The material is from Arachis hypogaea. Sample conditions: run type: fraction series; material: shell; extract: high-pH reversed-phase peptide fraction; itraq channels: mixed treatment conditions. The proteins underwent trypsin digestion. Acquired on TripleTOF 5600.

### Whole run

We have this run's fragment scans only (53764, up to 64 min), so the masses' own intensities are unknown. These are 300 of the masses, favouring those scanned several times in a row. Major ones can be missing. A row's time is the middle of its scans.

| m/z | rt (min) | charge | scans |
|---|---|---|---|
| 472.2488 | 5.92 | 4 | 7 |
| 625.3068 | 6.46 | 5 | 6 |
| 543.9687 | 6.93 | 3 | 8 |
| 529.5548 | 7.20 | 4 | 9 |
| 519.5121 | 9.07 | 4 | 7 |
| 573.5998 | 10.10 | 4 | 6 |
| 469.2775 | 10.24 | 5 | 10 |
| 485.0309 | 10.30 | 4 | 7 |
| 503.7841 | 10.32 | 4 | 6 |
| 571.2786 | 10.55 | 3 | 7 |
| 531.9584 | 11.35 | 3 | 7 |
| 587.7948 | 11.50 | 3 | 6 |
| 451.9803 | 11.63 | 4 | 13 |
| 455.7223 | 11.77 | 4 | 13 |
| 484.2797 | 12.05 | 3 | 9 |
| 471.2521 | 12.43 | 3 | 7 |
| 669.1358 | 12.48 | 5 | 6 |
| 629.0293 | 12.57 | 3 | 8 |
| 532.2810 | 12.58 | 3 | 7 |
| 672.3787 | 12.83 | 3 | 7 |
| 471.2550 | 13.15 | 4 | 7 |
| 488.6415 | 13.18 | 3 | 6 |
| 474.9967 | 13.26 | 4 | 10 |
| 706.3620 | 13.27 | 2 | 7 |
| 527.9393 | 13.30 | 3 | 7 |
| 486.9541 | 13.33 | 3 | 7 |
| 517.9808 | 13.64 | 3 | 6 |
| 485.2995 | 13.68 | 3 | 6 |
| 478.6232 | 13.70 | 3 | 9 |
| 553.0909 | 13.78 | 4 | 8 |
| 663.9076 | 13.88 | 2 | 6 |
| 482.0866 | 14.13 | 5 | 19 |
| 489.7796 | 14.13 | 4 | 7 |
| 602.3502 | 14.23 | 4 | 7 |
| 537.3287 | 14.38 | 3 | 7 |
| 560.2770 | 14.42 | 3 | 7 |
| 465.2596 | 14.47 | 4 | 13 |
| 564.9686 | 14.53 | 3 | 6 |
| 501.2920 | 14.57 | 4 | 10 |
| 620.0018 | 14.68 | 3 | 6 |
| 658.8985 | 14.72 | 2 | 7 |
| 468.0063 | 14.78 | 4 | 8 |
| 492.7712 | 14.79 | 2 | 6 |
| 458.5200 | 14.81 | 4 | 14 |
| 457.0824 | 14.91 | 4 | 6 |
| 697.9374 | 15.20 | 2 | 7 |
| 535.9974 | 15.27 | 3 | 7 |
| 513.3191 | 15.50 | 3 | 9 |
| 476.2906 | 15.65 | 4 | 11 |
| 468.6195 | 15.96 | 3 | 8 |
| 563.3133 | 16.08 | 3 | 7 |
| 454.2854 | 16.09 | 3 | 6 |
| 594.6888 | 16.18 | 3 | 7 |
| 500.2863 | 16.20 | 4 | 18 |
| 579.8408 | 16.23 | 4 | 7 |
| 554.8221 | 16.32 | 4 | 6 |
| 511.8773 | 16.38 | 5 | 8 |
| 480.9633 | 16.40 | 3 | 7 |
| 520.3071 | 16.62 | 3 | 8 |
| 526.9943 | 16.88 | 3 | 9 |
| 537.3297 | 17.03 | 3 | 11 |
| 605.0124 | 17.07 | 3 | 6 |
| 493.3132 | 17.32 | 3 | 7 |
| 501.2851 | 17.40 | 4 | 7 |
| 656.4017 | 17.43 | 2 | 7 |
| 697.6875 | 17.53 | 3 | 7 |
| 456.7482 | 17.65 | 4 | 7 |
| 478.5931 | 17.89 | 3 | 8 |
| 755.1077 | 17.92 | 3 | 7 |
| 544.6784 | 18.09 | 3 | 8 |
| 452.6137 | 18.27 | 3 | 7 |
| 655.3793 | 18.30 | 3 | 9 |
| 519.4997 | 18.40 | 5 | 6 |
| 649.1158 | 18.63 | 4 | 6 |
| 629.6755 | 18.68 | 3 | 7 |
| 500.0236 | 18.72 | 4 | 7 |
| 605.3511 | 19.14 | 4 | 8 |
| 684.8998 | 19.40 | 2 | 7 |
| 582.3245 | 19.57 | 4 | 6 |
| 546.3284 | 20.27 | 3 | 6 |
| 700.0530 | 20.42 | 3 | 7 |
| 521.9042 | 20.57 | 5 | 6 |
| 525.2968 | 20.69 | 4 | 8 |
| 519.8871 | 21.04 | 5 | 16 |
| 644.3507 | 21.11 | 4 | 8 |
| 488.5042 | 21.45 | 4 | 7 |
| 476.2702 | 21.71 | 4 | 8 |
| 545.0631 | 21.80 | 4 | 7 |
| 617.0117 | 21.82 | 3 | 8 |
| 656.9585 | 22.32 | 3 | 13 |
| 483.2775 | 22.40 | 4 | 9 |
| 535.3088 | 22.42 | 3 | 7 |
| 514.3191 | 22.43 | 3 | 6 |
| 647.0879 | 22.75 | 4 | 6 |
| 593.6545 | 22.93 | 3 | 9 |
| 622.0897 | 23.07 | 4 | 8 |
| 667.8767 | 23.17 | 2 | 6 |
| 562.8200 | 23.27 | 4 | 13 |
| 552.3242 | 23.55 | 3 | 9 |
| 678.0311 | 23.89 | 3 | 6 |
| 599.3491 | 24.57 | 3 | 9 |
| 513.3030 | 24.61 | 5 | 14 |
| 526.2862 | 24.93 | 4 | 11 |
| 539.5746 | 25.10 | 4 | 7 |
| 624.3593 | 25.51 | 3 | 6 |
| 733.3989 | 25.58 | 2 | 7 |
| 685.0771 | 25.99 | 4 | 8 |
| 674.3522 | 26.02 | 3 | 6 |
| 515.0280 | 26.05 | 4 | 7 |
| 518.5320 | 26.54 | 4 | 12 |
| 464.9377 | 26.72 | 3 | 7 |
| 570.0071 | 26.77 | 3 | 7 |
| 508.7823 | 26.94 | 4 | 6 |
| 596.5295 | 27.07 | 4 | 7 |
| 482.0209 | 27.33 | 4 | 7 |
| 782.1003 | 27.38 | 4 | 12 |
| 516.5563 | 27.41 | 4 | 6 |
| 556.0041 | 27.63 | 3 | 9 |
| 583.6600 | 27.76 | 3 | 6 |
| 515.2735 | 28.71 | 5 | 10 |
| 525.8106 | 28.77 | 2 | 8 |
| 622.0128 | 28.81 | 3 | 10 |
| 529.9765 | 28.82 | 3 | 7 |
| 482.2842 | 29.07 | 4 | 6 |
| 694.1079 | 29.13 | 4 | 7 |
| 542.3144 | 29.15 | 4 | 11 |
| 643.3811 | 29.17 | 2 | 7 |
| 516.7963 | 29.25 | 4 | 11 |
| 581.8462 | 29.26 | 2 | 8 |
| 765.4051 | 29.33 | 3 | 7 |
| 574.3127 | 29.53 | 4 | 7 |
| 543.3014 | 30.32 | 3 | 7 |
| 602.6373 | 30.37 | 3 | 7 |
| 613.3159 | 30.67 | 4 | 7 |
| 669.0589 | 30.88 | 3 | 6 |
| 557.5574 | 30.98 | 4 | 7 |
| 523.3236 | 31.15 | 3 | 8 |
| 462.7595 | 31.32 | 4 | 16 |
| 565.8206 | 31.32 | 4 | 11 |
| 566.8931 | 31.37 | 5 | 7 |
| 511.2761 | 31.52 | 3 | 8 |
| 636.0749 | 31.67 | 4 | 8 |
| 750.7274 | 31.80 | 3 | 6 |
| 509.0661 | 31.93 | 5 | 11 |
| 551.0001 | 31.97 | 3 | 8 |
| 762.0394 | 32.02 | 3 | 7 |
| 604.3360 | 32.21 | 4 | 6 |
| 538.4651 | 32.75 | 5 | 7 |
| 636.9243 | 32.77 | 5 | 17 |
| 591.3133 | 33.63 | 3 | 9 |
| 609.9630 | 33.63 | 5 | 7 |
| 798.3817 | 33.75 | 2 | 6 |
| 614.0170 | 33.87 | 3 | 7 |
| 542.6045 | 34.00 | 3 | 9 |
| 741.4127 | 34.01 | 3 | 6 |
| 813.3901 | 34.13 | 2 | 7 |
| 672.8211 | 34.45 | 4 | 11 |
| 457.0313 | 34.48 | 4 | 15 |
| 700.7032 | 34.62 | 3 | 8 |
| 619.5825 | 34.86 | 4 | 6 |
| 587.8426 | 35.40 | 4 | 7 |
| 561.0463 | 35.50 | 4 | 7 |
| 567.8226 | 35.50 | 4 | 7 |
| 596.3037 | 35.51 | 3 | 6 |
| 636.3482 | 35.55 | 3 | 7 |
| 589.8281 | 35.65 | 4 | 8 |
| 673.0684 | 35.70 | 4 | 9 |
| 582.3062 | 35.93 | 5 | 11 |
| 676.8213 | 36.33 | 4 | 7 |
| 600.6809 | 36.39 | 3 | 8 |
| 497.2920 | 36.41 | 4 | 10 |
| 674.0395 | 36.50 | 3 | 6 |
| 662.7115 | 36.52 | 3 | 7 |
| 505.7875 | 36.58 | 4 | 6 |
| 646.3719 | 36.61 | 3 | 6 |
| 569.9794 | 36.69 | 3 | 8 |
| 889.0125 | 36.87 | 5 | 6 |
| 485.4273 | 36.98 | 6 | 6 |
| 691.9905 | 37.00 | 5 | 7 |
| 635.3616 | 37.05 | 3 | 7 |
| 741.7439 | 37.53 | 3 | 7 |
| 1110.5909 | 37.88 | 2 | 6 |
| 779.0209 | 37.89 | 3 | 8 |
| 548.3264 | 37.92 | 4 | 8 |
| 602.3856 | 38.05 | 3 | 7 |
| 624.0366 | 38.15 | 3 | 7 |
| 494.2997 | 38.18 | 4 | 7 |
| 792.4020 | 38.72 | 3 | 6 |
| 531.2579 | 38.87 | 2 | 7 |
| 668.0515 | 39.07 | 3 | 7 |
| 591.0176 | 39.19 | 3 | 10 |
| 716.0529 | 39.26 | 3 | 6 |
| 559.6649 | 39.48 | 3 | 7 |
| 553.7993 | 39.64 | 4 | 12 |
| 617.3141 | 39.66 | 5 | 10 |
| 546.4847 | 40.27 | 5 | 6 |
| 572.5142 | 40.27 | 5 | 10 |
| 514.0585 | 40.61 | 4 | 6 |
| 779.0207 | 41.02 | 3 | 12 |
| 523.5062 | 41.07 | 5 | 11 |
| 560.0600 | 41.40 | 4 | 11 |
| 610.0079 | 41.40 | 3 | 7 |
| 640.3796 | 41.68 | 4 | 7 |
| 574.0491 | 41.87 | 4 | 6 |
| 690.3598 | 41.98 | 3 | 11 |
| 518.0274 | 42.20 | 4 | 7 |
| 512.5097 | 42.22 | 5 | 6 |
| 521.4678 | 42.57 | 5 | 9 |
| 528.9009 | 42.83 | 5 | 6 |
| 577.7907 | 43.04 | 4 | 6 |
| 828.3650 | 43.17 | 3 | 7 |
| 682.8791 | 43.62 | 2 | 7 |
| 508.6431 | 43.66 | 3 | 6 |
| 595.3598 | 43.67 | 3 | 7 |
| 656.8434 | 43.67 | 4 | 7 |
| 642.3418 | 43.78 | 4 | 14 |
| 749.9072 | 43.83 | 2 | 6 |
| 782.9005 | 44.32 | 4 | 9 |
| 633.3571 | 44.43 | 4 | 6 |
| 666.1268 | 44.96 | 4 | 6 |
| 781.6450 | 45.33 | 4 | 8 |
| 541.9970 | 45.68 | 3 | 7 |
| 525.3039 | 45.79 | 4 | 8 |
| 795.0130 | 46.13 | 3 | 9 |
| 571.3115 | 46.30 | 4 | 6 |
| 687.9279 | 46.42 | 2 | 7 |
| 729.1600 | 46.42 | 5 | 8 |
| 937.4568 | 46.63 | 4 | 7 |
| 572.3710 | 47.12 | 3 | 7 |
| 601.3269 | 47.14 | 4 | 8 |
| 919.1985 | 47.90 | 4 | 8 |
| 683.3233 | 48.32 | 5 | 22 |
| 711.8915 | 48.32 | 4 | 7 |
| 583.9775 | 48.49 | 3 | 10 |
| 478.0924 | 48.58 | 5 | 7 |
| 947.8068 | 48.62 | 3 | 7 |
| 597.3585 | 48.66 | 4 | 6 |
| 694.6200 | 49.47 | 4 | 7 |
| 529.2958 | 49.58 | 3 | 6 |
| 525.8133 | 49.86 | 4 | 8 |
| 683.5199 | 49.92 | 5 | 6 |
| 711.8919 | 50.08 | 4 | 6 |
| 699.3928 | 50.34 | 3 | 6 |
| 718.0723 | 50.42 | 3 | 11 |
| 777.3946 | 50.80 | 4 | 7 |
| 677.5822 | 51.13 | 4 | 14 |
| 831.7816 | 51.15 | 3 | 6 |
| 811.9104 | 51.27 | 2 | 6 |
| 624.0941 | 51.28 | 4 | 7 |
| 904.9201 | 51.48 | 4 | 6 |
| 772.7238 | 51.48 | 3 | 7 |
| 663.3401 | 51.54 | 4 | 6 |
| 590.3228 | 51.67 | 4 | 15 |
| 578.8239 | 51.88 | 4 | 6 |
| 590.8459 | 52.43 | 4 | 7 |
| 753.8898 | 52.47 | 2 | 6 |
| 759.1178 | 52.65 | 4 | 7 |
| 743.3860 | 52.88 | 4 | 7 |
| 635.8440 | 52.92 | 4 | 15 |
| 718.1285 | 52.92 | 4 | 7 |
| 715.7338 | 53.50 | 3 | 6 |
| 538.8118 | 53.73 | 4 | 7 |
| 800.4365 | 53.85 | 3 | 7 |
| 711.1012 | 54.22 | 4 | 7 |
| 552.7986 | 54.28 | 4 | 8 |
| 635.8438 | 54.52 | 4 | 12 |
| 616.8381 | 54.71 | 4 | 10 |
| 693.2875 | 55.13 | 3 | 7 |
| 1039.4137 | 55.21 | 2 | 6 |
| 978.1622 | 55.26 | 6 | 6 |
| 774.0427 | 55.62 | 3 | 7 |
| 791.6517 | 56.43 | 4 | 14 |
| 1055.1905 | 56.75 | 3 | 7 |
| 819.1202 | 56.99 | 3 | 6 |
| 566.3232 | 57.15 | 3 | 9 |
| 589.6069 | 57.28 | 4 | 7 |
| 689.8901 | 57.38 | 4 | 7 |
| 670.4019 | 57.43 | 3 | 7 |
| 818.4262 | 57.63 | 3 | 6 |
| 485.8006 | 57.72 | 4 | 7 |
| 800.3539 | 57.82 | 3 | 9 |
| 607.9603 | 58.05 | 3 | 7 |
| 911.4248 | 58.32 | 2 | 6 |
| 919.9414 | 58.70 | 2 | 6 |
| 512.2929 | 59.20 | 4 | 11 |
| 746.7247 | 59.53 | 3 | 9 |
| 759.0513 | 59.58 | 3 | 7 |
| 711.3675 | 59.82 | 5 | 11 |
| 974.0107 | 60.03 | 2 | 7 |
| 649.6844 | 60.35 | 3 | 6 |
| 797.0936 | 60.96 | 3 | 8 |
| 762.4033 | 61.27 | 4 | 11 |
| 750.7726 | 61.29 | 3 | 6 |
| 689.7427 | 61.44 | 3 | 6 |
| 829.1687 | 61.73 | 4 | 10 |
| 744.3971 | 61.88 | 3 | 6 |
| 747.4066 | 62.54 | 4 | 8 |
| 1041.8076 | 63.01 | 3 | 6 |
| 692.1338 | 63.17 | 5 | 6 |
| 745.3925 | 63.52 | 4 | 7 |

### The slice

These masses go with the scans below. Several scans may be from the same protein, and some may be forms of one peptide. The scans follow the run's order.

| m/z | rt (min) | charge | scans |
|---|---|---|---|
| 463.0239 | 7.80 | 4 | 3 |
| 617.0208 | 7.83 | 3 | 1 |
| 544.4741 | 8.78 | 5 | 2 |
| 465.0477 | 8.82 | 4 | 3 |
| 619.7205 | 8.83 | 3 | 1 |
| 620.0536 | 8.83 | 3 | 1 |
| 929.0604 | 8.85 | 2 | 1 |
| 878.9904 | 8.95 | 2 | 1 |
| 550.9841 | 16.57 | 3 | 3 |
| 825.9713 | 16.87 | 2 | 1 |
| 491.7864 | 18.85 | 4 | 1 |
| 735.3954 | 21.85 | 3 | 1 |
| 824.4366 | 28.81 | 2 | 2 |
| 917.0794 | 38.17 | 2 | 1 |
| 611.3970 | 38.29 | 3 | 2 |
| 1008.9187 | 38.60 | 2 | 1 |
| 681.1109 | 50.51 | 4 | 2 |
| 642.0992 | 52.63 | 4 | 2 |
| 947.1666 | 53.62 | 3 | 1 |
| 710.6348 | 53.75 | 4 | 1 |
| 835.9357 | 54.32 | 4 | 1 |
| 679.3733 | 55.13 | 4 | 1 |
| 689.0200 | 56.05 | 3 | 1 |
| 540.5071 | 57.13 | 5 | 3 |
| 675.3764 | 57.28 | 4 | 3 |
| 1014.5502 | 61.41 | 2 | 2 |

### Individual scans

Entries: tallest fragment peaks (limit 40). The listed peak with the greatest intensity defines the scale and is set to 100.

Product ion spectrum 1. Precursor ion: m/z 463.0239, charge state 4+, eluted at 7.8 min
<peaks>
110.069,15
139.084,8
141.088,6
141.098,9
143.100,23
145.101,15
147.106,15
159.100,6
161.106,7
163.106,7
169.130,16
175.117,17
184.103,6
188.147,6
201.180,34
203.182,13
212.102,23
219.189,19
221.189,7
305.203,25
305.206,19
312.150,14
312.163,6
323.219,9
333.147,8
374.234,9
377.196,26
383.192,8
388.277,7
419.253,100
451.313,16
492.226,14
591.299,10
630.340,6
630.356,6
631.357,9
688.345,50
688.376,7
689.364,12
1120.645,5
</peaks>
First choice: (itraq8)-NPNVK(itraq8)PVDAMR [confident, 99%]
From: AB hydrolase-1 domain-containing protein (Ahy_A06g027364, A0A445CNE8)
Identified fragments:
175.117 y1+
377.196 y3+
383.192 PVDA internal
419.253 b1+
492.226 y4+
591.299 y5+
630.356 b3+
688.345 y6+
1120.645 y7+

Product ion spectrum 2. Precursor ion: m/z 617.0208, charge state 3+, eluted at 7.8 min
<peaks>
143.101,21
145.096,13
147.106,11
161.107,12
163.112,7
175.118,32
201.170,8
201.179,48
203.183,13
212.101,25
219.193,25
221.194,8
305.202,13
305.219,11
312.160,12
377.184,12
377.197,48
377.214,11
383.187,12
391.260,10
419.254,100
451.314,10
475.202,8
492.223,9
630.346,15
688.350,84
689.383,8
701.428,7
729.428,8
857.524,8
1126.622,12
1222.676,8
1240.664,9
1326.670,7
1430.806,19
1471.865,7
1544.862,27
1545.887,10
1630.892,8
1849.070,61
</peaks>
The same neutral mass as scan 1, in a different charge state and at about the same time. The peaks in common include scan 1's b1+, b3+, y1+, y3+, y4+ and y6+.
First choice: (itraq8)-NPNVK(itraq8)PVDAMR [confident, 99%]
From: AB hydrolase-1 domain-containing protein (Ahy_A06g027364, A0A445CNE8)
Identified fragments:
175.118 y1+
212.101 PN internal
377.197 y3+
391.260 a1+
419.254 b1+
475.202 y4-NH3+
492.223 y4+
630.346 b3+
688.350 y6+
701.428 a4+
729.428 b4+
1430.806 y10+

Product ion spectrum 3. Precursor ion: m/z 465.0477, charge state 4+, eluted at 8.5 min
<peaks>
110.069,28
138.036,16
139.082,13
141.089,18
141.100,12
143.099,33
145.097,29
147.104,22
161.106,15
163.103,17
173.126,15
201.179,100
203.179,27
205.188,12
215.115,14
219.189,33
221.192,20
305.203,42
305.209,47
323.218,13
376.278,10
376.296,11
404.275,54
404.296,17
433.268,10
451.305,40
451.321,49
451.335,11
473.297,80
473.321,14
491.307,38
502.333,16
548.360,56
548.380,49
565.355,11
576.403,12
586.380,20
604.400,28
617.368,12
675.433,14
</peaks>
First choice: (itraq8)-VSLADSK(itraq8)PK(itraq8) [confident, 99%]
From: RRM domain-containing protein (Ahy_A02g005501, A0A445E6X1)
Identified fragments:
404.275 b1+
451.321 y1+
473.297 b2-H2O+
491.307 b2+
548.380 y2+
576.403 a3+
586.380 b3-H2O+
604.400 b3+
675.433 b4+

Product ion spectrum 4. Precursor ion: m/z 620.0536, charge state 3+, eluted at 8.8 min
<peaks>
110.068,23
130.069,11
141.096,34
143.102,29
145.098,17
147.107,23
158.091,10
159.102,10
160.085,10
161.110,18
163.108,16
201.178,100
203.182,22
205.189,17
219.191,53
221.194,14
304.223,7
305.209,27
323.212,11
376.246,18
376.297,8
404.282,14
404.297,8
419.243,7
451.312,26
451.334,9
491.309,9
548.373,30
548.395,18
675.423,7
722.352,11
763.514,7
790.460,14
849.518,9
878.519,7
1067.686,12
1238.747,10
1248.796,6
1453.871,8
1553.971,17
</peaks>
First choice: (itraq8)-VSLADSK(itraq8)PK(itraq8) as its M+1 isotope [confident, 99%]
From: RRM domain-containing protein (Ahy_A02g005501, A0A445E6X1)
Identified fragments:
305.209 tag ion
404.282 b1+
451.312 y1+
491.309 b2+
548.373 y2+
675.423 b4+
790.460 b5+
1067.686 y4+
1453.871 y8+

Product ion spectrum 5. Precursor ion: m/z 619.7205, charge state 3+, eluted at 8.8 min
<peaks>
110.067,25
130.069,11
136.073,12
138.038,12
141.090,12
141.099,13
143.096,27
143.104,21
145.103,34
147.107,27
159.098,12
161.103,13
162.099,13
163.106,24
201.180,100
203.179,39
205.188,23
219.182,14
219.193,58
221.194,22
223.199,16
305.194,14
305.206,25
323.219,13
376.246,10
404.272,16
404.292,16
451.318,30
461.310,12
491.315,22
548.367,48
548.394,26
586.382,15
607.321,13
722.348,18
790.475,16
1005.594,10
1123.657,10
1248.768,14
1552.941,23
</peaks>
Same neutral mass as scan 3, in a different charge state and at about the same time. Shared peaks include scan 3's b2+, y1+ and y2+.
First choice: (itraq8)-VSLADSK(itraq8)PK(itraq8) [fairly confident, 90%]
From: RRM domain-containing protein (Ahy_A02g005501, A0A445E6X1)
Identified fragments:
451.318 y1+
491.315 b2+
548.367 y2+
586.382 b3-H2O+
790.475 b5+

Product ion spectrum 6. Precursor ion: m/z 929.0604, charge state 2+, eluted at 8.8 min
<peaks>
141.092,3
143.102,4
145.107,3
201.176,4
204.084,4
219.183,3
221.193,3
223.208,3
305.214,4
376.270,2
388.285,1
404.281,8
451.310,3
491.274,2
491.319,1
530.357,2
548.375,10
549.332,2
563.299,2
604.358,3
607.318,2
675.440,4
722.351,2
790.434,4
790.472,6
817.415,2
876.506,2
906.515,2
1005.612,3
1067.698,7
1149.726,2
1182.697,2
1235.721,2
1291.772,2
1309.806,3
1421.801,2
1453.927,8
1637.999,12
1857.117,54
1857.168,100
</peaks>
The same neutral mass as scan 5, in a different charge state and at about the same time. Shared peaks include that scan's b2+, b5+, y1+ and y2+.
First choice: (itraq8)-VSLADSK(itraq8)PK(itraq8) [confident, 99%]
From: RRM domain-containing protein (Ahy_A02g005501, A0A445E6X1)
Identified fragments:
305.214 tag ion
404.281 b1+
451.310 y1+
491.319 b2+
548.375 y2+
675.440 b4+
790.472 b5+
1067.698 y4+
1291.772 b7-H2O+
1309.806 b7+
1857.168 precursor+

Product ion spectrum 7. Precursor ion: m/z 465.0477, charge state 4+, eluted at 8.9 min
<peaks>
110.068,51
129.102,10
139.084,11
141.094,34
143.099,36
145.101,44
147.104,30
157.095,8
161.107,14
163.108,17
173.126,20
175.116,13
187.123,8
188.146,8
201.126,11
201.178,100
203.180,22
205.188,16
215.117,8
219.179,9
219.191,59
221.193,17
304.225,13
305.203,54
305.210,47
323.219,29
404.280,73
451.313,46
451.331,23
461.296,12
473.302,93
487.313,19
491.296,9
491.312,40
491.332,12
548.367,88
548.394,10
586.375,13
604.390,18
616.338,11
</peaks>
The same precursor as scan 3 and at about the same time. The peaks in common include scan 3's b1+, b2+, b3+, y1+ and y2+.
First choice: (itraq8)-VSLADSK(itraq8)PK(itraq8) [confident, 99%]
From: RRM domain-containing protein (Ahy_A02g005501, A0A445E6X1)
Identified fragments:
305.210 tag ion
404.280 b1+
451.313 y1+
473.302 b2-H2O+
491.312 b2+
548.367 y2+
586.375 b3-H2O+
604.390 b3+

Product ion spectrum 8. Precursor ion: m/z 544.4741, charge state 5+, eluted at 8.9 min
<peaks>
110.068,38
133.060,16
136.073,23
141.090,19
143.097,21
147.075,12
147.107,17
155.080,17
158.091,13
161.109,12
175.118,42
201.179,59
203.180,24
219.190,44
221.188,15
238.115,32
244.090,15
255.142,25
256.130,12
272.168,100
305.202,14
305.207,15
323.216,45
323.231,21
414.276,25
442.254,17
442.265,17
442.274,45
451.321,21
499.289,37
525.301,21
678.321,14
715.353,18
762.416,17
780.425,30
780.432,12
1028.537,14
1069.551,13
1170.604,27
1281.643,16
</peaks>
First choice: no reliable match

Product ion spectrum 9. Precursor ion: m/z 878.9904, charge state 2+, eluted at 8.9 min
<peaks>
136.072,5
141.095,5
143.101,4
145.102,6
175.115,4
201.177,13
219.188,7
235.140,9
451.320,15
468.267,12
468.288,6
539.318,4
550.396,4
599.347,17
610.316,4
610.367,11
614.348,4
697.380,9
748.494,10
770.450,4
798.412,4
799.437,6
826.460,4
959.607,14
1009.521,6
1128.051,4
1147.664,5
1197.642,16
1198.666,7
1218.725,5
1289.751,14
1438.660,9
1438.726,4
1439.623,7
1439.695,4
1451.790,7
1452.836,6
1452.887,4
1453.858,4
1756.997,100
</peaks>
First choice: (itraq8)-YAASTPNPTVK(itraq8) [confident, 99%]
From: Subtilisin-like protease SBT1.7 (Ahy_A08g038924, A0A445BUN6)
Identified fragments:
451.320 y1+
468.267 b1+
539.318 b2+
550.396 y2+
697.380 b4+
748.494 y4+
1009.521 b7+
1147.664 y8+
1289.751 y10+

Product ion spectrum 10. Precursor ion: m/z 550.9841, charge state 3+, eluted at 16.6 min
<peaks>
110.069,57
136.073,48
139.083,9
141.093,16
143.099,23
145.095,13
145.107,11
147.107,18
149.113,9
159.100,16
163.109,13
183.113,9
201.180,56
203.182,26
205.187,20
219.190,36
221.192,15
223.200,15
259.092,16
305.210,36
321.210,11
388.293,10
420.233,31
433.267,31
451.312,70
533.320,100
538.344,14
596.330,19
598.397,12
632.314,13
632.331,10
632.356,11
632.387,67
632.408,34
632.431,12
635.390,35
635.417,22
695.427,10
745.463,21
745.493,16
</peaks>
First choice: (itraq8)-QYIESGAFK(itraq8) [fairly confident, 90%]
From: AB hydrolase-1 domain-containing protein (Ahy_A06g027364, A0A445CNE8)
Identified fragments:
433.267 b1+
451.312 y1+
596.330 b2+
598.397 y2+

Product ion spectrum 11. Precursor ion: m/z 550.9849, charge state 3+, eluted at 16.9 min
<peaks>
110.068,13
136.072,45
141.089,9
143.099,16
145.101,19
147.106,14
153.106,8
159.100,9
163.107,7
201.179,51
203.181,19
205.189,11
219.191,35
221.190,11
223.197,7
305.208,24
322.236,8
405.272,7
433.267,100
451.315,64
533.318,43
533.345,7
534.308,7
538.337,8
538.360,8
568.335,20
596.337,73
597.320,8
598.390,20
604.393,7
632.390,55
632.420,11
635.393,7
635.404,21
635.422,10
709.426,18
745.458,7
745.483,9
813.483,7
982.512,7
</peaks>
The same precursor as scan 10 and at about the same time. Recurring here: scan 10's b1+, b2+, y1+ and y2+.
First choice: (itraq8)-QYIESGAFK(itraq8) [confident, 99%]
From: AB hydrolase-1 domain-containing protein (Ahy_A06g027364, A0A445CNE8)
Identified fragments:
405.272 a1+
433.267 b1+
451.315 y1+
568.335 a2+
596.337 b2+
598.390 y2+
709.426 b3+
813.483 y5+
982.512 b6+

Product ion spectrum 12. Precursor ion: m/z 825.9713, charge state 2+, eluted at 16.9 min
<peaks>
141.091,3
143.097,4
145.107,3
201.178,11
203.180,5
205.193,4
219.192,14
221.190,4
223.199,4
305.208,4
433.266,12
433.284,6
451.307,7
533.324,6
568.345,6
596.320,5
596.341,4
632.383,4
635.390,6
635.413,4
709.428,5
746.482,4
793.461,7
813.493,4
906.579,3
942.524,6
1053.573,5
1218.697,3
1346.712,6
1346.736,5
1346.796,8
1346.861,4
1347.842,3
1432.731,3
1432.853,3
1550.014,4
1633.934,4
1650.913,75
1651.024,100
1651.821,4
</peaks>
Same neutral mass as scan 11, at another charge and at about the same time. Shared peaks include scan 11's b1+, b2+, b3+ and y5+.
First choice: (itraq8)-QYIESGAFK(itraq8) [fairly confident, 90%]
From: AB hydrolase-1 domain-containing protein (Ahy_A06g027364, A0A445CNE8)
Identified fragments:
433.266 b1+
568.345 a2+
596.341 b2+
709.428 b3+
813.493 y5+
942.524 y6+
1053.573 b7+
1218.697 y8+

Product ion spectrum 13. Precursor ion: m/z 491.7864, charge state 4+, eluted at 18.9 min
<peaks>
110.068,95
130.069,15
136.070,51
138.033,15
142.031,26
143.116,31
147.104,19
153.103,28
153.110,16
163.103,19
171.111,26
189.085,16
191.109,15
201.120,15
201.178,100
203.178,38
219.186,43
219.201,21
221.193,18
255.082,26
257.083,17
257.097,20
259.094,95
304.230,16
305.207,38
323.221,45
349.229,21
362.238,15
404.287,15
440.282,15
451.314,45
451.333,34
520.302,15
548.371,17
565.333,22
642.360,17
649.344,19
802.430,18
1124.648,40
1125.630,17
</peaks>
First choice: (itraq8)-SQEIQIAPNMPK(itraq8) [fairly confident, 90%]
From: Uncharacterized protein (Ahy_B04g073173, A0A444ZPW6)
Identified fragments:
451.314 y1+
520.302 b2+
548.371 y2+
649.344 b3+

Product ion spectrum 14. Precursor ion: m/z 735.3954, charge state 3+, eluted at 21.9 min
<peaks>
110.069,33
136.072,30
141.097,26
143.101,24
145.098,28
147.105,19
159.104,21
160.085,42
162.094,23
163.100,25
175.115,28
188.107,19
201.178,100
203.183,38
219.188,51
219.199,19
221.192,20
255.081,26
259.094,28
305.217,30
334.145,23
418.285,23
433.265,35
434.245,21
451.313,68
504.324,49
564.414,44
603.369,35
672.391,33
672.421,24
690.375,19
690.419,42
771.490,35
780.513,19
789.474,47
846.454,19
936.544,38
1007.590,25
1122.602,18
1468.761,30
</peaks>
First choice: (itraq8)-QAVSVFADSQSSEIK(itraq8) [confident, 99%]
From: Beta-adaptin-like protein (Ahy_A10g048123, A0A445B4A4)
Identified fragments:
433.265 b1+
451.313 y1+
603.369 b3+
672.391 b4-H2O+
690.419 b4+
789.474 b5+
936.544 b6+
1007.590 b7+
1122.602 b8+

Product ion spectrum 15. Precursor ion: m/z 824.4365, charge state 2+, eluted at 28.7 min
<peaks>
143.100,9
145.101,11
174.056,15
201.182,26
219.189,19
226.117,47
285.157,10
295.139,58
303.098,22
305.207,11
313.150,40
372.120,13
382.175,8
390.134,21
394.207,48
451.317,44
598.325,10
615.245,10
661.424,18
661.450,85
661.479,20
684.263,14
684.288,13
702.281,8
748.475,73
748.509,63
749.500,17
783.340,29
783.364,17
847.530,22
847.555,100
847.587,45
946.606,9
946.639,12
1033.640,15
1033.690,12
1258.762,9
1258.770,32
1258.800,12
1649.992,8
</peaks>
First choice: (ac)-MESPQSVVSPLK(itraq8) [confident, 99%]
From: C2 domain-containing protein (Ahy_A07g031226, A0A445C3B8)
Identified fragments:
174.056 b1+
226.117 PQ internal
295.139 SPQ-H2O internal
303.098 b2+
313.150 SPQ internal
372.120 b3-H2O+
390.134 b3+
451.317 y1+
615.245 b5+
661.450 y3+
684.263 b6-H2O+
702.281 b6+
748.475 y4+
783.340 b7-H2O+
847.555 y5+
946.639 y6+
1033.640 y7+
1258.770 y9+

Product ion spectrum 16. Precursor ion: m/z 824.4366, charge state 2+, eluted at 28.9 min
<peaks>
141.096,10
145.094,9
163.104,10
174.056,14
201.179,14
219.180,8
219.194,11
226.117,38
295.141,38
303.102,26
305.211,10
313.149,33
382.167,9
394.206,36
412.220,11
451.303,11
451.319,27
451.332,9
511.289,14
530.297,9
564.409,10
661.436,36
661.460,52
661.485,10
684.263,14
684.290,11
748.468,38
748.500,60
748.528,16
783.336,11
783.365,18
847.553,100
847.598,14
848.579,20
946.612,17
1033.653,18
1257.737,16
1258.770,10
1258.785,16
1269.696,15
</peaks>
The same precursor as scan 15 and at about the same time. The peaks in common include that scan's b1+, b2+, y1+, y3+, y5+, y7+ and y9+.
First choice: (ac)-MESPQSVVSPLK(itraq8) [confident, 99%]
From: C2 domain-containing protein (Ahy_A07g031226, A0A445C3B8)
Identified fragments:
174.056 b1+
226.117 PQ internal
295.141 SPQ-H2O internal
303.102 b2+
305.211 tag ion
313.149 SPQ internal
412.220 PQSV internal
451.319 y1+
511.289 PQSVV internal
564.409 y2+
661.460 y3+
684.263 b6-H2O+
748.500 y4+
783.336 b7-H2O+
847.553 y5+
946.612 y6+
1033.653 y7+
1258.770 y9+

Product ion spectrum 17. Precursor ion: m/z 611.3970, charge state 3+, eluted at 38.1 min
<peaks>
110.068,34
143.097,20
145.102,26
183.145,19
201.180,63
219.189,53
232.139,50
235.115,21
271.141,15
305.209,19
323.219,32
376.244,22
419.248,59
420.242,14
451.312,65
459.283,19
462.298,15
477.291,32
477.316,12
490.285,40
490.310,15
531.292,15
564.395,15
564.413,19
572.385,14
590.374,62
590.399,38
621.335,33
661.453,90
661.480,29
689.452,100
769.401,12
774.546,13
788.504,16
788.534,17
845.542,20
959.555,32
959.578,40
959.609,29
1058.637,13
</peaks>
First choice: (itraq8)-ATLVVGNVLPLK(itraq8) [confident, 99%]
From: Uncharacterized protein (Ahy_A02g006443, A0A445ALA3)
Identified fragments:
305.209 tag ion
376.244 b1+
451.312 y1+
459.283 b2-H2O+
477.291 b2+
564.395 y2+
572.385 y8++
590.374 b3+
661.453 y3+
689.452 b4+
774.546 y4+
788.504 b5+
845.542 b6+
959.578 b7+
1058.637 b8+

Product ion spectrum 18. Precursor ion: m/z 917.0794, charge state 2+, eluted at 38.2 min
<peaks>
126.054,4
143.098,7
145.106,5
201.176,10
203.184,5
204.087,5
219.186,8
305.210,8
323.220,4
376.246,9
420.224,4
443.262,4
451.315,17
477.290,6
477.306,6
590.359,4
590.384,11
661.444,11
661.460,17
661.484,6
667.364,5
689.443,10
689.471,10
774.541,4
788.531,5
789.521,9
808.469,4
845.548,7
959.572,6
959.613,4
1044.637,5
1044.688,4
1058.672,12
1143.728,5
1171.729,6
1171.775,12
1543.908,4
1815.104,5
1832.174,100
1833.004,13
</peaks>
First choice: (itraq8)-ATLVVGNVLPLK(itraq8) as its M+1 isotope [confident, 99%]
From: Uncharacterized protein (Ahy_A02g006443, A0A445ALA3)
Identified fragments:
305.210 tag ion
376.246 b1+
451.315 y1+
477.290 b2+
590.384 b3+
661.460 y3+
689.443 b4+
774.541 y4+
788.531 b5+
845.548 b6+
959.572 b7+
1044.688 y7+
1058.672 b8+
1143.728 y8+
1171.729 b9+
1832.174 precursor+

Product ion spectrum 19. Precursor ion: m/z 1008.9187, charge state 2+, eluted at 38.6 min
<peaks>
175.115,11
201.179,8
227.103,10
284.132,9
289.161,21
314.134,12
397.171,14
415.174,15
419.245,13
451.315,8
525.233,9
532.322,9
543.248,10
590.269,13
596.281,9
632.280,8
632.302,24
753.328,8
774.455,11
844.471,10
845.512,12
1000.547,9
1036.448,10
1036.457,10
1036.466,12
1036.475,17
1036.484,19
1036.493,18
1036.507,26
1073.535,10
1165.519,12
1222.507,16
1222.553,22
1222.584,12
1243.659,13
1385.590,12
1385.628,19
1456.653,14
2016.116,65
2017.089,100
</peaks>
First choice: (ac)-TTSTQAYGEPWYWDNR [confident, 99%]
From: Methyltransferase type 11 domain-containing protein (Ahy_B04g070431, A0A444ZH07)
Identified fragments:
175.115 y1+
227.103 b2-H2O+
289.161 y2+
314.134 b3-H2O+
543.248 b5-H2O+
590.269 y4+
632.280 b6+
753.328 y5+
1036.466 y7+
1165.519 y8+
1222.507 y9+
1385.590 y10+
1456.653 y11+

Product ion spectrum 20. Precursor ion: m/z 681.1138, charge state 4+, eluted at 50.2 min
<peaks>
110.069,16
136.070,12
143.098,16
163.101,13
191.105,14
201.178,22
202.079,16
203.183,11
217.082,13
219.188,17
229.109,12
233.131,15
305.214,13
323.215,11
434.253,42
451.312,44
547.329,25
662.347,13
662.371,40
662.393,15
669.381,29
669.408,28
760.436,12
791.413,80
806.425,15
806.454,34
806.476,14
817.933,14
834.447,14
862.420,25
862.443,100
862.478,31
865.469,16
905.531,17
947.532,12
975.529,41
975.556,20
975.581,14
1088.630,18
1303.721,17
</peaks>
First choice: (itraq8)-EIDEALLNSEVDIAVHSMK(itraq8) [confident, 99%]
From: Porphobilinogen deaminase, chloroplastic (Ahy_B05g078829, A0A444Z848)
Identified fragments:
110.069 immonium H
217.082 SE internal
305.214 tag ion
434.253 b1+
451.312 y1+
547.329 b2+
662.371 b3+
669.381 y3+
791.413 b4+
806.454 y4+
834.447 a5+
862.443 b5+
865.469 y13-NH3++
905.531 y5+
947.532 a6+
975.529 b6+
1088.630 b7+
1303.721 y9+

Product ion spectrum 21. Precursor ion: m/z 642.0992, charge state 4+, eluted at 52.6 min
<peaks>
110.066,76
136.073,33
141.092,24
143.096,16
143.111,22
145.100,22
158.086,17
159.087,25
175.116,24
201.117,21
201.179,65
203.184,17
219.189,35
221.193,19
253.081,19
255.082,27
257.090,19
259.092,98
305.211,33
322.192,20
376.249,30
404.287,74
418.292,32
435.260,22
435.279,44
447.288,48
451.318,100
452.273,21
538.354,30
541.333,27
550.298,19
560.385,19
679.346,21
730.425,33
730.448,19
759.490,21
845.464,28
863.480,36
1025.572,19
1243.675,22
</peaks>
First choice: (itraq8)-VHVGNLAWGVDHLALEN(deam)LFR [fairly confident, 85%]
From: RRM domain-containing protein (Ahy_A02g005501, A0A445E6X1)
Identified fragments:
175.116 y1+
322.192 y2+
404.287 b1+
435.279 y3+
541.333 b2+
550.298 y4+
679.346 y5+
845.464 y7-H2O+
863.480 y7+

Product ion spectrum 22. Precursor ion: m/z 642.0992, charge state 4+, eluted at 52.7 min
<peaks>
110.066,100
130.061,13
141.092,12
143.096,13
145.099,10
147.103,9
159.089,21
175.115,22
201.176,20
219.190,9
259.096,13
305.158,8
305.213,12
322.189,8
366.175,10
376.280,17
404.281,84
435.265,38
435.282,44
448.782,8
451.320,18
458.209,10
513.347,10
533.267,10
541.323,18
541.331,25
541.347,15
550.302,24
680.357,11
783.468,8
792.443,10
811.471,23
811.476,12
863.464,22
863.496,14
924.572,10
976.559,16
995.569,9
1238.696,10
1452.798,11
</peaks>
The same precursor as scan 21 and at about the same time. Recurring here: scan 21's b1+, y2+, y4+ and y7+.
First choice: (itraq8)-VHVGNLAWGVDHLALEN(deam)LFR [confident, 98%]
From: RRM domain-containing protein (Ahy_A02g005501, A0A445E6X1)
Identified fragments:
159.089 immonium W
305.158 y2-NH3+
305.213 tag ion
322.189 y2+
376.280 a1+
404.281 b1+
435.265 y3+
458.209 WGVD internal
513.347 a2+
533.267 y4-NH3+
541.347 b2+
550.302 y4+
792.443 y6+
811.471 b5+
863.464 y7+
924.572 b6+
976.559 y8+
1238.696 b9+
1452.798 b11+

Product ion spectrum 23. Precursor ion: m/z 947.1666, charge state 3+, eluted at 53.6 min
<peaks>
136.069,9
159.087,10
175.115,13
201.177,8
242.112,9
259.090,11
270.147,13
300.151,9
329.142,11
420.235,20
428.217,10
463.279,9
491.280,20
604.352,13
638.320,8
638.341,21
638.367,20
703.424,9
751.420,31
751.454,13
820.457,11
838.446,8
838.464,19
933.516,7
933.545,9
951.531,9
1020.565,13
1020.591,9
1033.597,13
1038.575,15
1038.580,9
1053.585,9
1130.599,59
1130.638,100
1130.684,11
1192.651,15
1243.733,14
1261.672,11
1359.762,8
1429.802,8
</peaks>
First choice: (itraq8)-DAFISLSATSLADLPSGSVVGTASLR [fairly confident, 90%]
From: Porphobilinogen deaminase, chloroplastic (Ahy_B05g078829, A0A444Z848)
Identified fragments:
242.112 PSG internal
329.142 PSGS internal
420.235 b1+
463.279 a2+
491.280 b2+
604.352 y6+
638.341 b3+
703.424 y7+
751.420 b4+
820.457 b5-H2O+
838.464 b5+
933.545 b6-H2O+
951.531 b6+
1020.565 b7-H2O+
1038.575 b7+
1130.599 y12+
1192.651 b9-H2O+

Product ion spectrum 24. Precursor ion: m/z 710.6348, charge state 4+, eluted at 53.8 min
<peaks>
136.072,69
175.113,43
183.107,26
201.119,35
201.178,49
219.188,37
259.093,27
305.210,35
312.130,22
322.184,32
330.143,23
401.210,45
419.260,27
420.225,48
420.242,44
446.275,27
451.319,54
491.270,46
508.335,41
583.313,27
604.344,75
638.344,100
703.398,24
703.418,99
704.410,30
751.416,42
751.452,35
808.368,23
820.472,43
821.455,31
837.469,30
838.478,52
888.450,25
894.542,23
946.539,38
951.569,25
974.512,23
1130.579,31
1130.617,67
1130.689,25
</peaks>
The same neutral mass as scan 23, at another charge and at about the same time. Shared peaks include scan 23's b1+, b2+, b3+, b4+, y6+, y7+ and y12+.
First choice: (itraq8)-DAFISLSATSLADLPSGSVVGTASLR [fairly confident, 90%]
From: Porphobilinogen deaminase, chloroplastic (Ahy_B05g078829, A0A444Z848)
Identified fragments:
420.242 b1+
446.275 y4+
491.270 b2+
604.344 y6+
638.344 b3+
703.418 y7+
751.416 b4+
946.539 y10+
1130.617 y12+

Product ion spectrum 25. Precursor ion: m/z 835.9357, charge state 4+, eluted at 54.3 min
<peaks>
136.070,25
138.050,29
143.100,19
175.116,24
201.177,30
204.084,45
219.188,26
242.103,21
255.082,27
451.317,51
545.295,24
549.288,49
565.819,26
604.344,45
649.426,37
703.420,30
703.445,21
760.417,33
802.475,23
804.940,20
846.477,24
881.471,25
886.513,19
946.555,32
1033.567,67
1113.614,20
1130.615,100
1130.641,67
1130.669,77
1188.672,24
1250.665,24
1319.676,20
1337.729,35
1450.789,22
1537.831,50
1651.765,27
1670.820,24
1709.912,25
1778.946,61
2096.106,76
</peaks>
First choice: (itraq8)-EDVRDAFISLSATSLADLPSGSVVGTASLR as its M+2 isotope [fairly confident, 90%]
From: Porphobilinogen deaminase, chloroplastic (Ahy_B05g078829, A0A444Z848)
Identified fragments:
175.116 y1+
549.288 b2+
565.819 y12++
604.344 y6+
703.420 y7+
760.417 b11-H2O++
802.475 y8+
804.940 b12++
946.555 y10+
1033.567 y11+
1113.614 y12-NH3+
1130.615 y12+
1250.665 b8+
1319.676 b9-H2O+
1337.729 y27-NH3++
1450.789 b10+
1537.831 b11+
1709.912 b13+
1778.946 b14-H2O+
2096.106 b17+

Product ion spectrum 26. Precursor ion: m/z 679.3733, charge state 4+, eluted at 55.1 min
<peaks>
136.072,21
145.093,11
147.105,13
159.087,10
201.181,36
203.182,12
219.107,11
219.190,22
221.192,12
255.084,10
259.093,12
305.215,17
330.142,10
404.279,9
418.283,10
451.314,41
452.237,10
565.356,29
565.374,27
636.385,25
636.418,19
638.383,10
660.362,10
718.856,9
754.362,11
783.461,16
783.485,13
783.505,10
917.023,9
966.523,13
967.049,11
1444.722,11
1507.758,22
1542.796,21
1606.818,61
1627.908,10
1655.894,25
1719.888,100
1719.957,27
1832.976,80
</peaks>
First choice: (itraq8)-M(ox)LNEDELRDAVLLVFANK(itraq8) [fairly confident, 90%]
From: ADP-ribosylation factor (Ahy_A09g045191, A0A445BLT5)
Identified fragments:
451.314 y1+
565.356 y2+
718.856 b9++
754.362 b10++
783.461 y4+
966.523 b14++
1507.758 b10+
1542.796 b11-CH4SO+
1606.818 b11+
1655.894 b12-CH4SO+
1719.888 b12+
1832.976 b13+

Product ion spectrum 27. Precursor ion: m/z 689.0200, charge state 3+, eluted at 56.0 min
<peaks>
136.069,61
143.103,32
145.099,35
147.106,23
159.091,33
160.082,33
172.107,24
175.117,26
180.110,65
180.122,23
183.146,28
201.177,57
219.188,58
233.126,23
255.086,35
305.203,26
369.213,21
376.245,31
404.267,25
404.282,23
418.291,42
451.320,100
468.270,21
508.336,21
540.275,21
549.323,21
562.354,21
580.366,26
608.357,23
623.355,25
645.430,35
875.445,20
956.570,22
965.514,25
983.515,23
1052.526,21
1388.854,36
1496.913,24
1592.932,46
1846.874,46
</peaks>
First choice: none found

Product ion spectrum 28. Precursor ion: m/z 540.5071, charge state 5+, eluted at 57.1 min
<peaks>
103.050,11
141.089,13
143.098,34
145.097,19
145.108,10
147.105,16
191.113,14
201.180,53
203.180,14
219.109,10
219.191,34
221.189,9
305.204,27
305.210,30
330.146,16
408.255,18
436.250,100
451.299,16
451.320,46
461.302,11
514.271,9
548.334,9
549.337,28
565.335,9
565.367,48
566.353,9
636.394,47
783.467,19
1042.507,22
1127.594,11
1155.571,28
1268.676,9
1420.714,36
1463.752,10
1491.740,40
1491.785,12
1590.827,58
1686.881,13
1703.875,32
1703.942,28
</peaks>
Relative to scan 26, this peptide measures about 15.96 Da lighter. Shared peaks include that scan's y1+, y2+ and y4+. Moved by the same mass: scan 26's b11+ to 1590.827.
First choice: (itraq8)-MLNEDELRDAVLLVFANK(itraq8) [confident, 99%]
From: ADP-ribosylation factor (Ahy_A09g045191, A0A445BLT5)
Identified fragments:
408.255 a1+
436.250 b1+
451.320 y1+
548.334 y2-NH3+
549.337 b2+
565.367 y2+
636.394 y3+
783.467 y4+
1420.714 b9+
1463.752 a10+
1491.740 b10+
1590.827 b11+
1686.881 b12-NH3+
1703.875 b12+

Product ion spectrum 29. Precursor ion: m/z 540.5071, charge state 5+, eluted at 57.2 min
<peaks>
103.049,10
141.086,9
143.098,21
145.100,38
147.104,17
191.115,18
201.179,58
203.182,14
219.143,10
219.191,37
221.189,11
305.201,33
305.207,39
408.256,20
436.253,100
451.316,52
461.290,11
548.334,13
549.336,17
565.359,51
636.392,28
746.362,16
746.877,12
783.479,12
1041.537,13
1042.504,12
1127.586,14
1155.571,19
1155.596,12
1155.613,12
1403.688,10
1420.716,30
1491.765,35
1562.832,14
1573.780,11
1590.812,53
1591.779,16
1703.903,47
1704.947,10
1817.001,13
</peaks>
The same precursor as scan 28 and at about the same time. Shared peaks include that scan's b9+, b10+, b11+, b12+, y1+, y2+, y3+ and y4+.
First choice: (itraq8)-MLNEDELRDAVLLVFANK(itraq8) [confident, 99%]
From: ADP-ribosylation factor (Ahy_A09g045191, A0A445BLT5)
Identified fragments:
408.256 a1+
436.253 b1+
451.316 y1+
548.334 y2-NH3+
549.336 b2+
565.359 y2+
636.392 y3+
746.362 b10++
783.479 y4+
1403.688 b9-NH3+
1420.716 b9+
1491.765 b10+
1573.780 b11-NH3+
1590.812 b11+
1703.903 b12+
1817.001 b13+

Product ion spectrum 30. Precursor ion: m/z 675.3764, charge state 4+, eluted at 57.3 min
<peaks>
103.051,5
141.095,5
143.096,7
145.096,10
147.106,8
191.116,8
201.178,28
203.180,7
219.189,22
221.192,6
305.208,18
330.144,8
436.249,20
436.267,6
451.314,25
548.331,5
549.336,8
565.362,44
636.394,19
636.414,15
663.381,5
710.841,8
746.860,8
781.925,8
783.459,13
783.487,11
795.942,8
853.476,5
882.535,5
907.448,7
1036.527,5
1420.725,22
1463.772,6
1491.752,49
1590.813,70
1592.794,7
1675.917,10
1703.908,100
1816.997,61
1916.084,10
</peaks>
The same neutral mass as scan 28, in a different charge state and at about the same time. Shared peaks include that scan's b9+, b10+, b11+, b12+, y1+, y2+, y3+ and y4+.
First choice: (itraq8)-MLNEDELRDAVLLVFANK(itraq8) [confident, 99%]
From: ADP-ribosylation factor (Ahy_A09g045191, A0A445BLT5)
Identified fragments:
436.249 b1+
451.314 y1+
548.331 y2-NH3+
549.336 b2+
565.362 y2+
636.394 y3+
663.381 b3+
783.459 y4+
882.535 y5+
907.448 b5+
1420.725 b9+
1491.752 b10+
1590.813 b11+
1703.908 b12+
1816.997 b13+
1916.084 b14+

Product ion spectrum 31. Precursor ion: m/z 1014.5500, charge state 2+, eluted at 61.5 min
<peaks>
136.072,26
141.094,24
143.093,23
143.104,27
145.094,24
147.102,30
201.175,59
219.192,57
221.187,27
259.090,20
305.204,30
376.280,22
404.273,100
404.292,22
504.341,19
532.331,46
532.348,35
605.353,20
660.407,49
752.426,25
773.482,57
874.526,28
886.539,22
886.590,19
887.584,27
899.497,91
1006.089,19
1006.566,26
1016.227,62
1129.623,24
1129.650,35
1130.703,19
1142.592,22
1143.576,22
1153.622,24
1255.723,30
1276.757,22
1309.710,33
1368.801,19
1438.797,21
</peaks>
First choice: unassigned

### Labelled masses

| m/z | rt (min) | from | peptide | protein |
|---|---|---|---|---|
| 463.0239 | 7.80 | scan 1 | (itraq8)-NPNVK(itraq8)PVDAMR | AB hydrolase-1 domain-containing protein (A0A445CNE8) |
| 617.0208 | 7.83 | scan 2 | (itraq8)-NPNVK(itraq8)PVDAMR | AB hydrolase-1 domain-containing protein (A0A445CNE8) |
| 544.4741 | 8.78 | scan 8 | unassigned | - |
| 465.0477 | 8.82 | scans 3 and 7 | (itraq8)-VSLADSK(itraq8)PK(itraq8) | RRM domain-containing protein (A0A445E6X1) |
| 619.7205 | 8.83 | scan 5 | (itraq8)-VSLADSK(itraq8)PK(itraq8) | RRM domain-containing protein (A0A445E6X1) |
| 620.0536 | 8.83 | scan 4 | (itraq8)-VSLADSK(itraq8)PK(itraq8) as its M+1 isotope | RRM domain-containing protein (A0A445E6X1) |
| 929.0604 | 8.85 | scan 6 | (itraq8)-VSLADSK(itraq8)PK(itraq8) | RRM domain-containing protein (A0A445E6X1) |
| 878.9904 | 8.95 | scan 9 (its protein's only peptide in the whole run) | (itraq8)-YAASTPNPTVK(itraq8) | Subtilisin-like protease SBT1.7 (A0A445BUN6) (rests on one peptide) |
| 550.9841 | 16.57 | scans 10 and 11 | (itraq8)-QYIESGAFK(itraq8) | AB hydrolase-1 domain-containing protein (A0A445CNE8) |
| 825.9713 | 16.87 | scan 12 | (itraq8)-QYIESGAFK(itraq8) | AB hydrolase-1 domain-containing protein (A0A445CNE8) |
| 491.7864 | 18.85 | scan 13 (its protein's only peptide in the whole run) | (itraq8)-SQEIQIAPNMPK(itraq8) | Uncharacterized protein (A0A444ZPW6) (rests on one peptide) |
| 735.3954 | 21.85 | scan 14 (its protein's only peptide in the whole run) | (itraq8)-QAVSVFADSQSSEIK(itraq8) | Beta-adaptin-like protein (A0A445B4A4) (rests on one peptide) |
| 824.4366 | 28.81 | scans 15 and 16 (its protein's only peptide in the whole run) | (ac)-MESPQSVVSPLK(itraq8) | C2 domain-containing protein (A0A445C3B8) (rests on one peptide) |
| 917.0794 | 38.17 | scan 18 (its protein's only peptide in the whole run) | (itraq8)-ATLVVGNVLPLK(itraq8) as its M+1 isotope | Uncharacterized protein (A0A445ALA3) (rests on one peptide) |
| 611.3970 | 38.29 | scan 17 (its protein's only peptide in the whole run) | (itraq8)-ATLVVGNVLPLK(itraq8) | Uncharacterized protein (A0A445ALA3) (rests on one peptide) |
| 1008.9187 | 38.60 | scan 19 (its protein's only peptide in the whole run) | (ac)-TTSTQAYGEPWYWDNR | Methyltransferase type 11 domain-containing protein (A0A444ZH07) (rests on one peptide) |
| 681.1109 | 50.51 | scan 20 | (itraq8)-EIDEALLNSEVDIAVHSMK(itraq8) | Porphobilinogen deaminase, chloroplastic (A0A444Z848) |
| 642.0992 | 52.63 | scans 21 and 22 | (itraq8)-VHVGNLAWGVDHLALEN(deam)LFR | RRM domain-containing protein (A0A445E6X1) |
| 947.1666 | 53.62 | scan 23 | (itraq8)-DAFISLSATSLADLPSGSVVGTASLR | Porphobilinogen deaminase, chloroplastic (A0A444Z848) |
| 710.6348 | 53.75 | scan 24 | (itraq8)-DAFISLSATSLADLPSGSVVGTASLR | Porphobilinogen deaminase, chloroplastic (A0A444Z848) |
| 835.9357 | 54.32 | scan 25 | (itraq8)-EDVRDAFISLSATSLADLPSGSVVGTASLR as its M+2 isotope | Porphobilinogen deaminase, chloroplastic (A0A444Z848) |
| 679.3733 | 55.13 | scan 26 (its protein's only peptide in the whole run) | (itraq8)-M(ox)LNEDELRDAVLLVFANK(itraq8) | ADP-ribosylation factor (A0A445BLT5) (rests on one peptide) |
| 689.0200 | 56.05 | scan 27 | unassigned | - |
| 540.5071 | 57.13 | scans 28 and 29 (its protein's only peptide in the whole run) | (itraq8)-MLNEDELRDAVLLVFANK(itraq8) | ADP-ribosylation factor (A0A445BLT5) (rests on one peptide) |
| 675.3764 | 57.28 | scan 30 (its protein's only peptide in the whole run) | (itraq8)-MLNEDELRDAVLLVFANK(itraq8) | ADP-ribosylation factor (A0A445BLT5) (rests on one peptide) |
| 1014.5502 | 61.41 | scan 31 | unassigned | - |

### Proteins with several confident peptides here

- Scans 1, 2, 10, 11 and 12: 2 peptides of AB hydrolase-1 domain-containing protein (Ahy_A06g027364, A0A445CNE8). These scans cover residues 132-142 and 303-311 of its 349 residues.
- Scans 3, 4, 5, 6, 7, 21 and 22: 2 peptides of RRM domain-containing protein (Ahy_A02g005501, A0A445E6X1). These scans cover residues 186-205 and 257-265 of its 268 residues.
- Scans 20, 23, 24 and 25: 3 peptides of Porphobilinogen deaminase, chloroplastic (Ahy_B05g078829, A0A444Z848). These scans cover residues 137-155 and 174-203 of its 381 residues.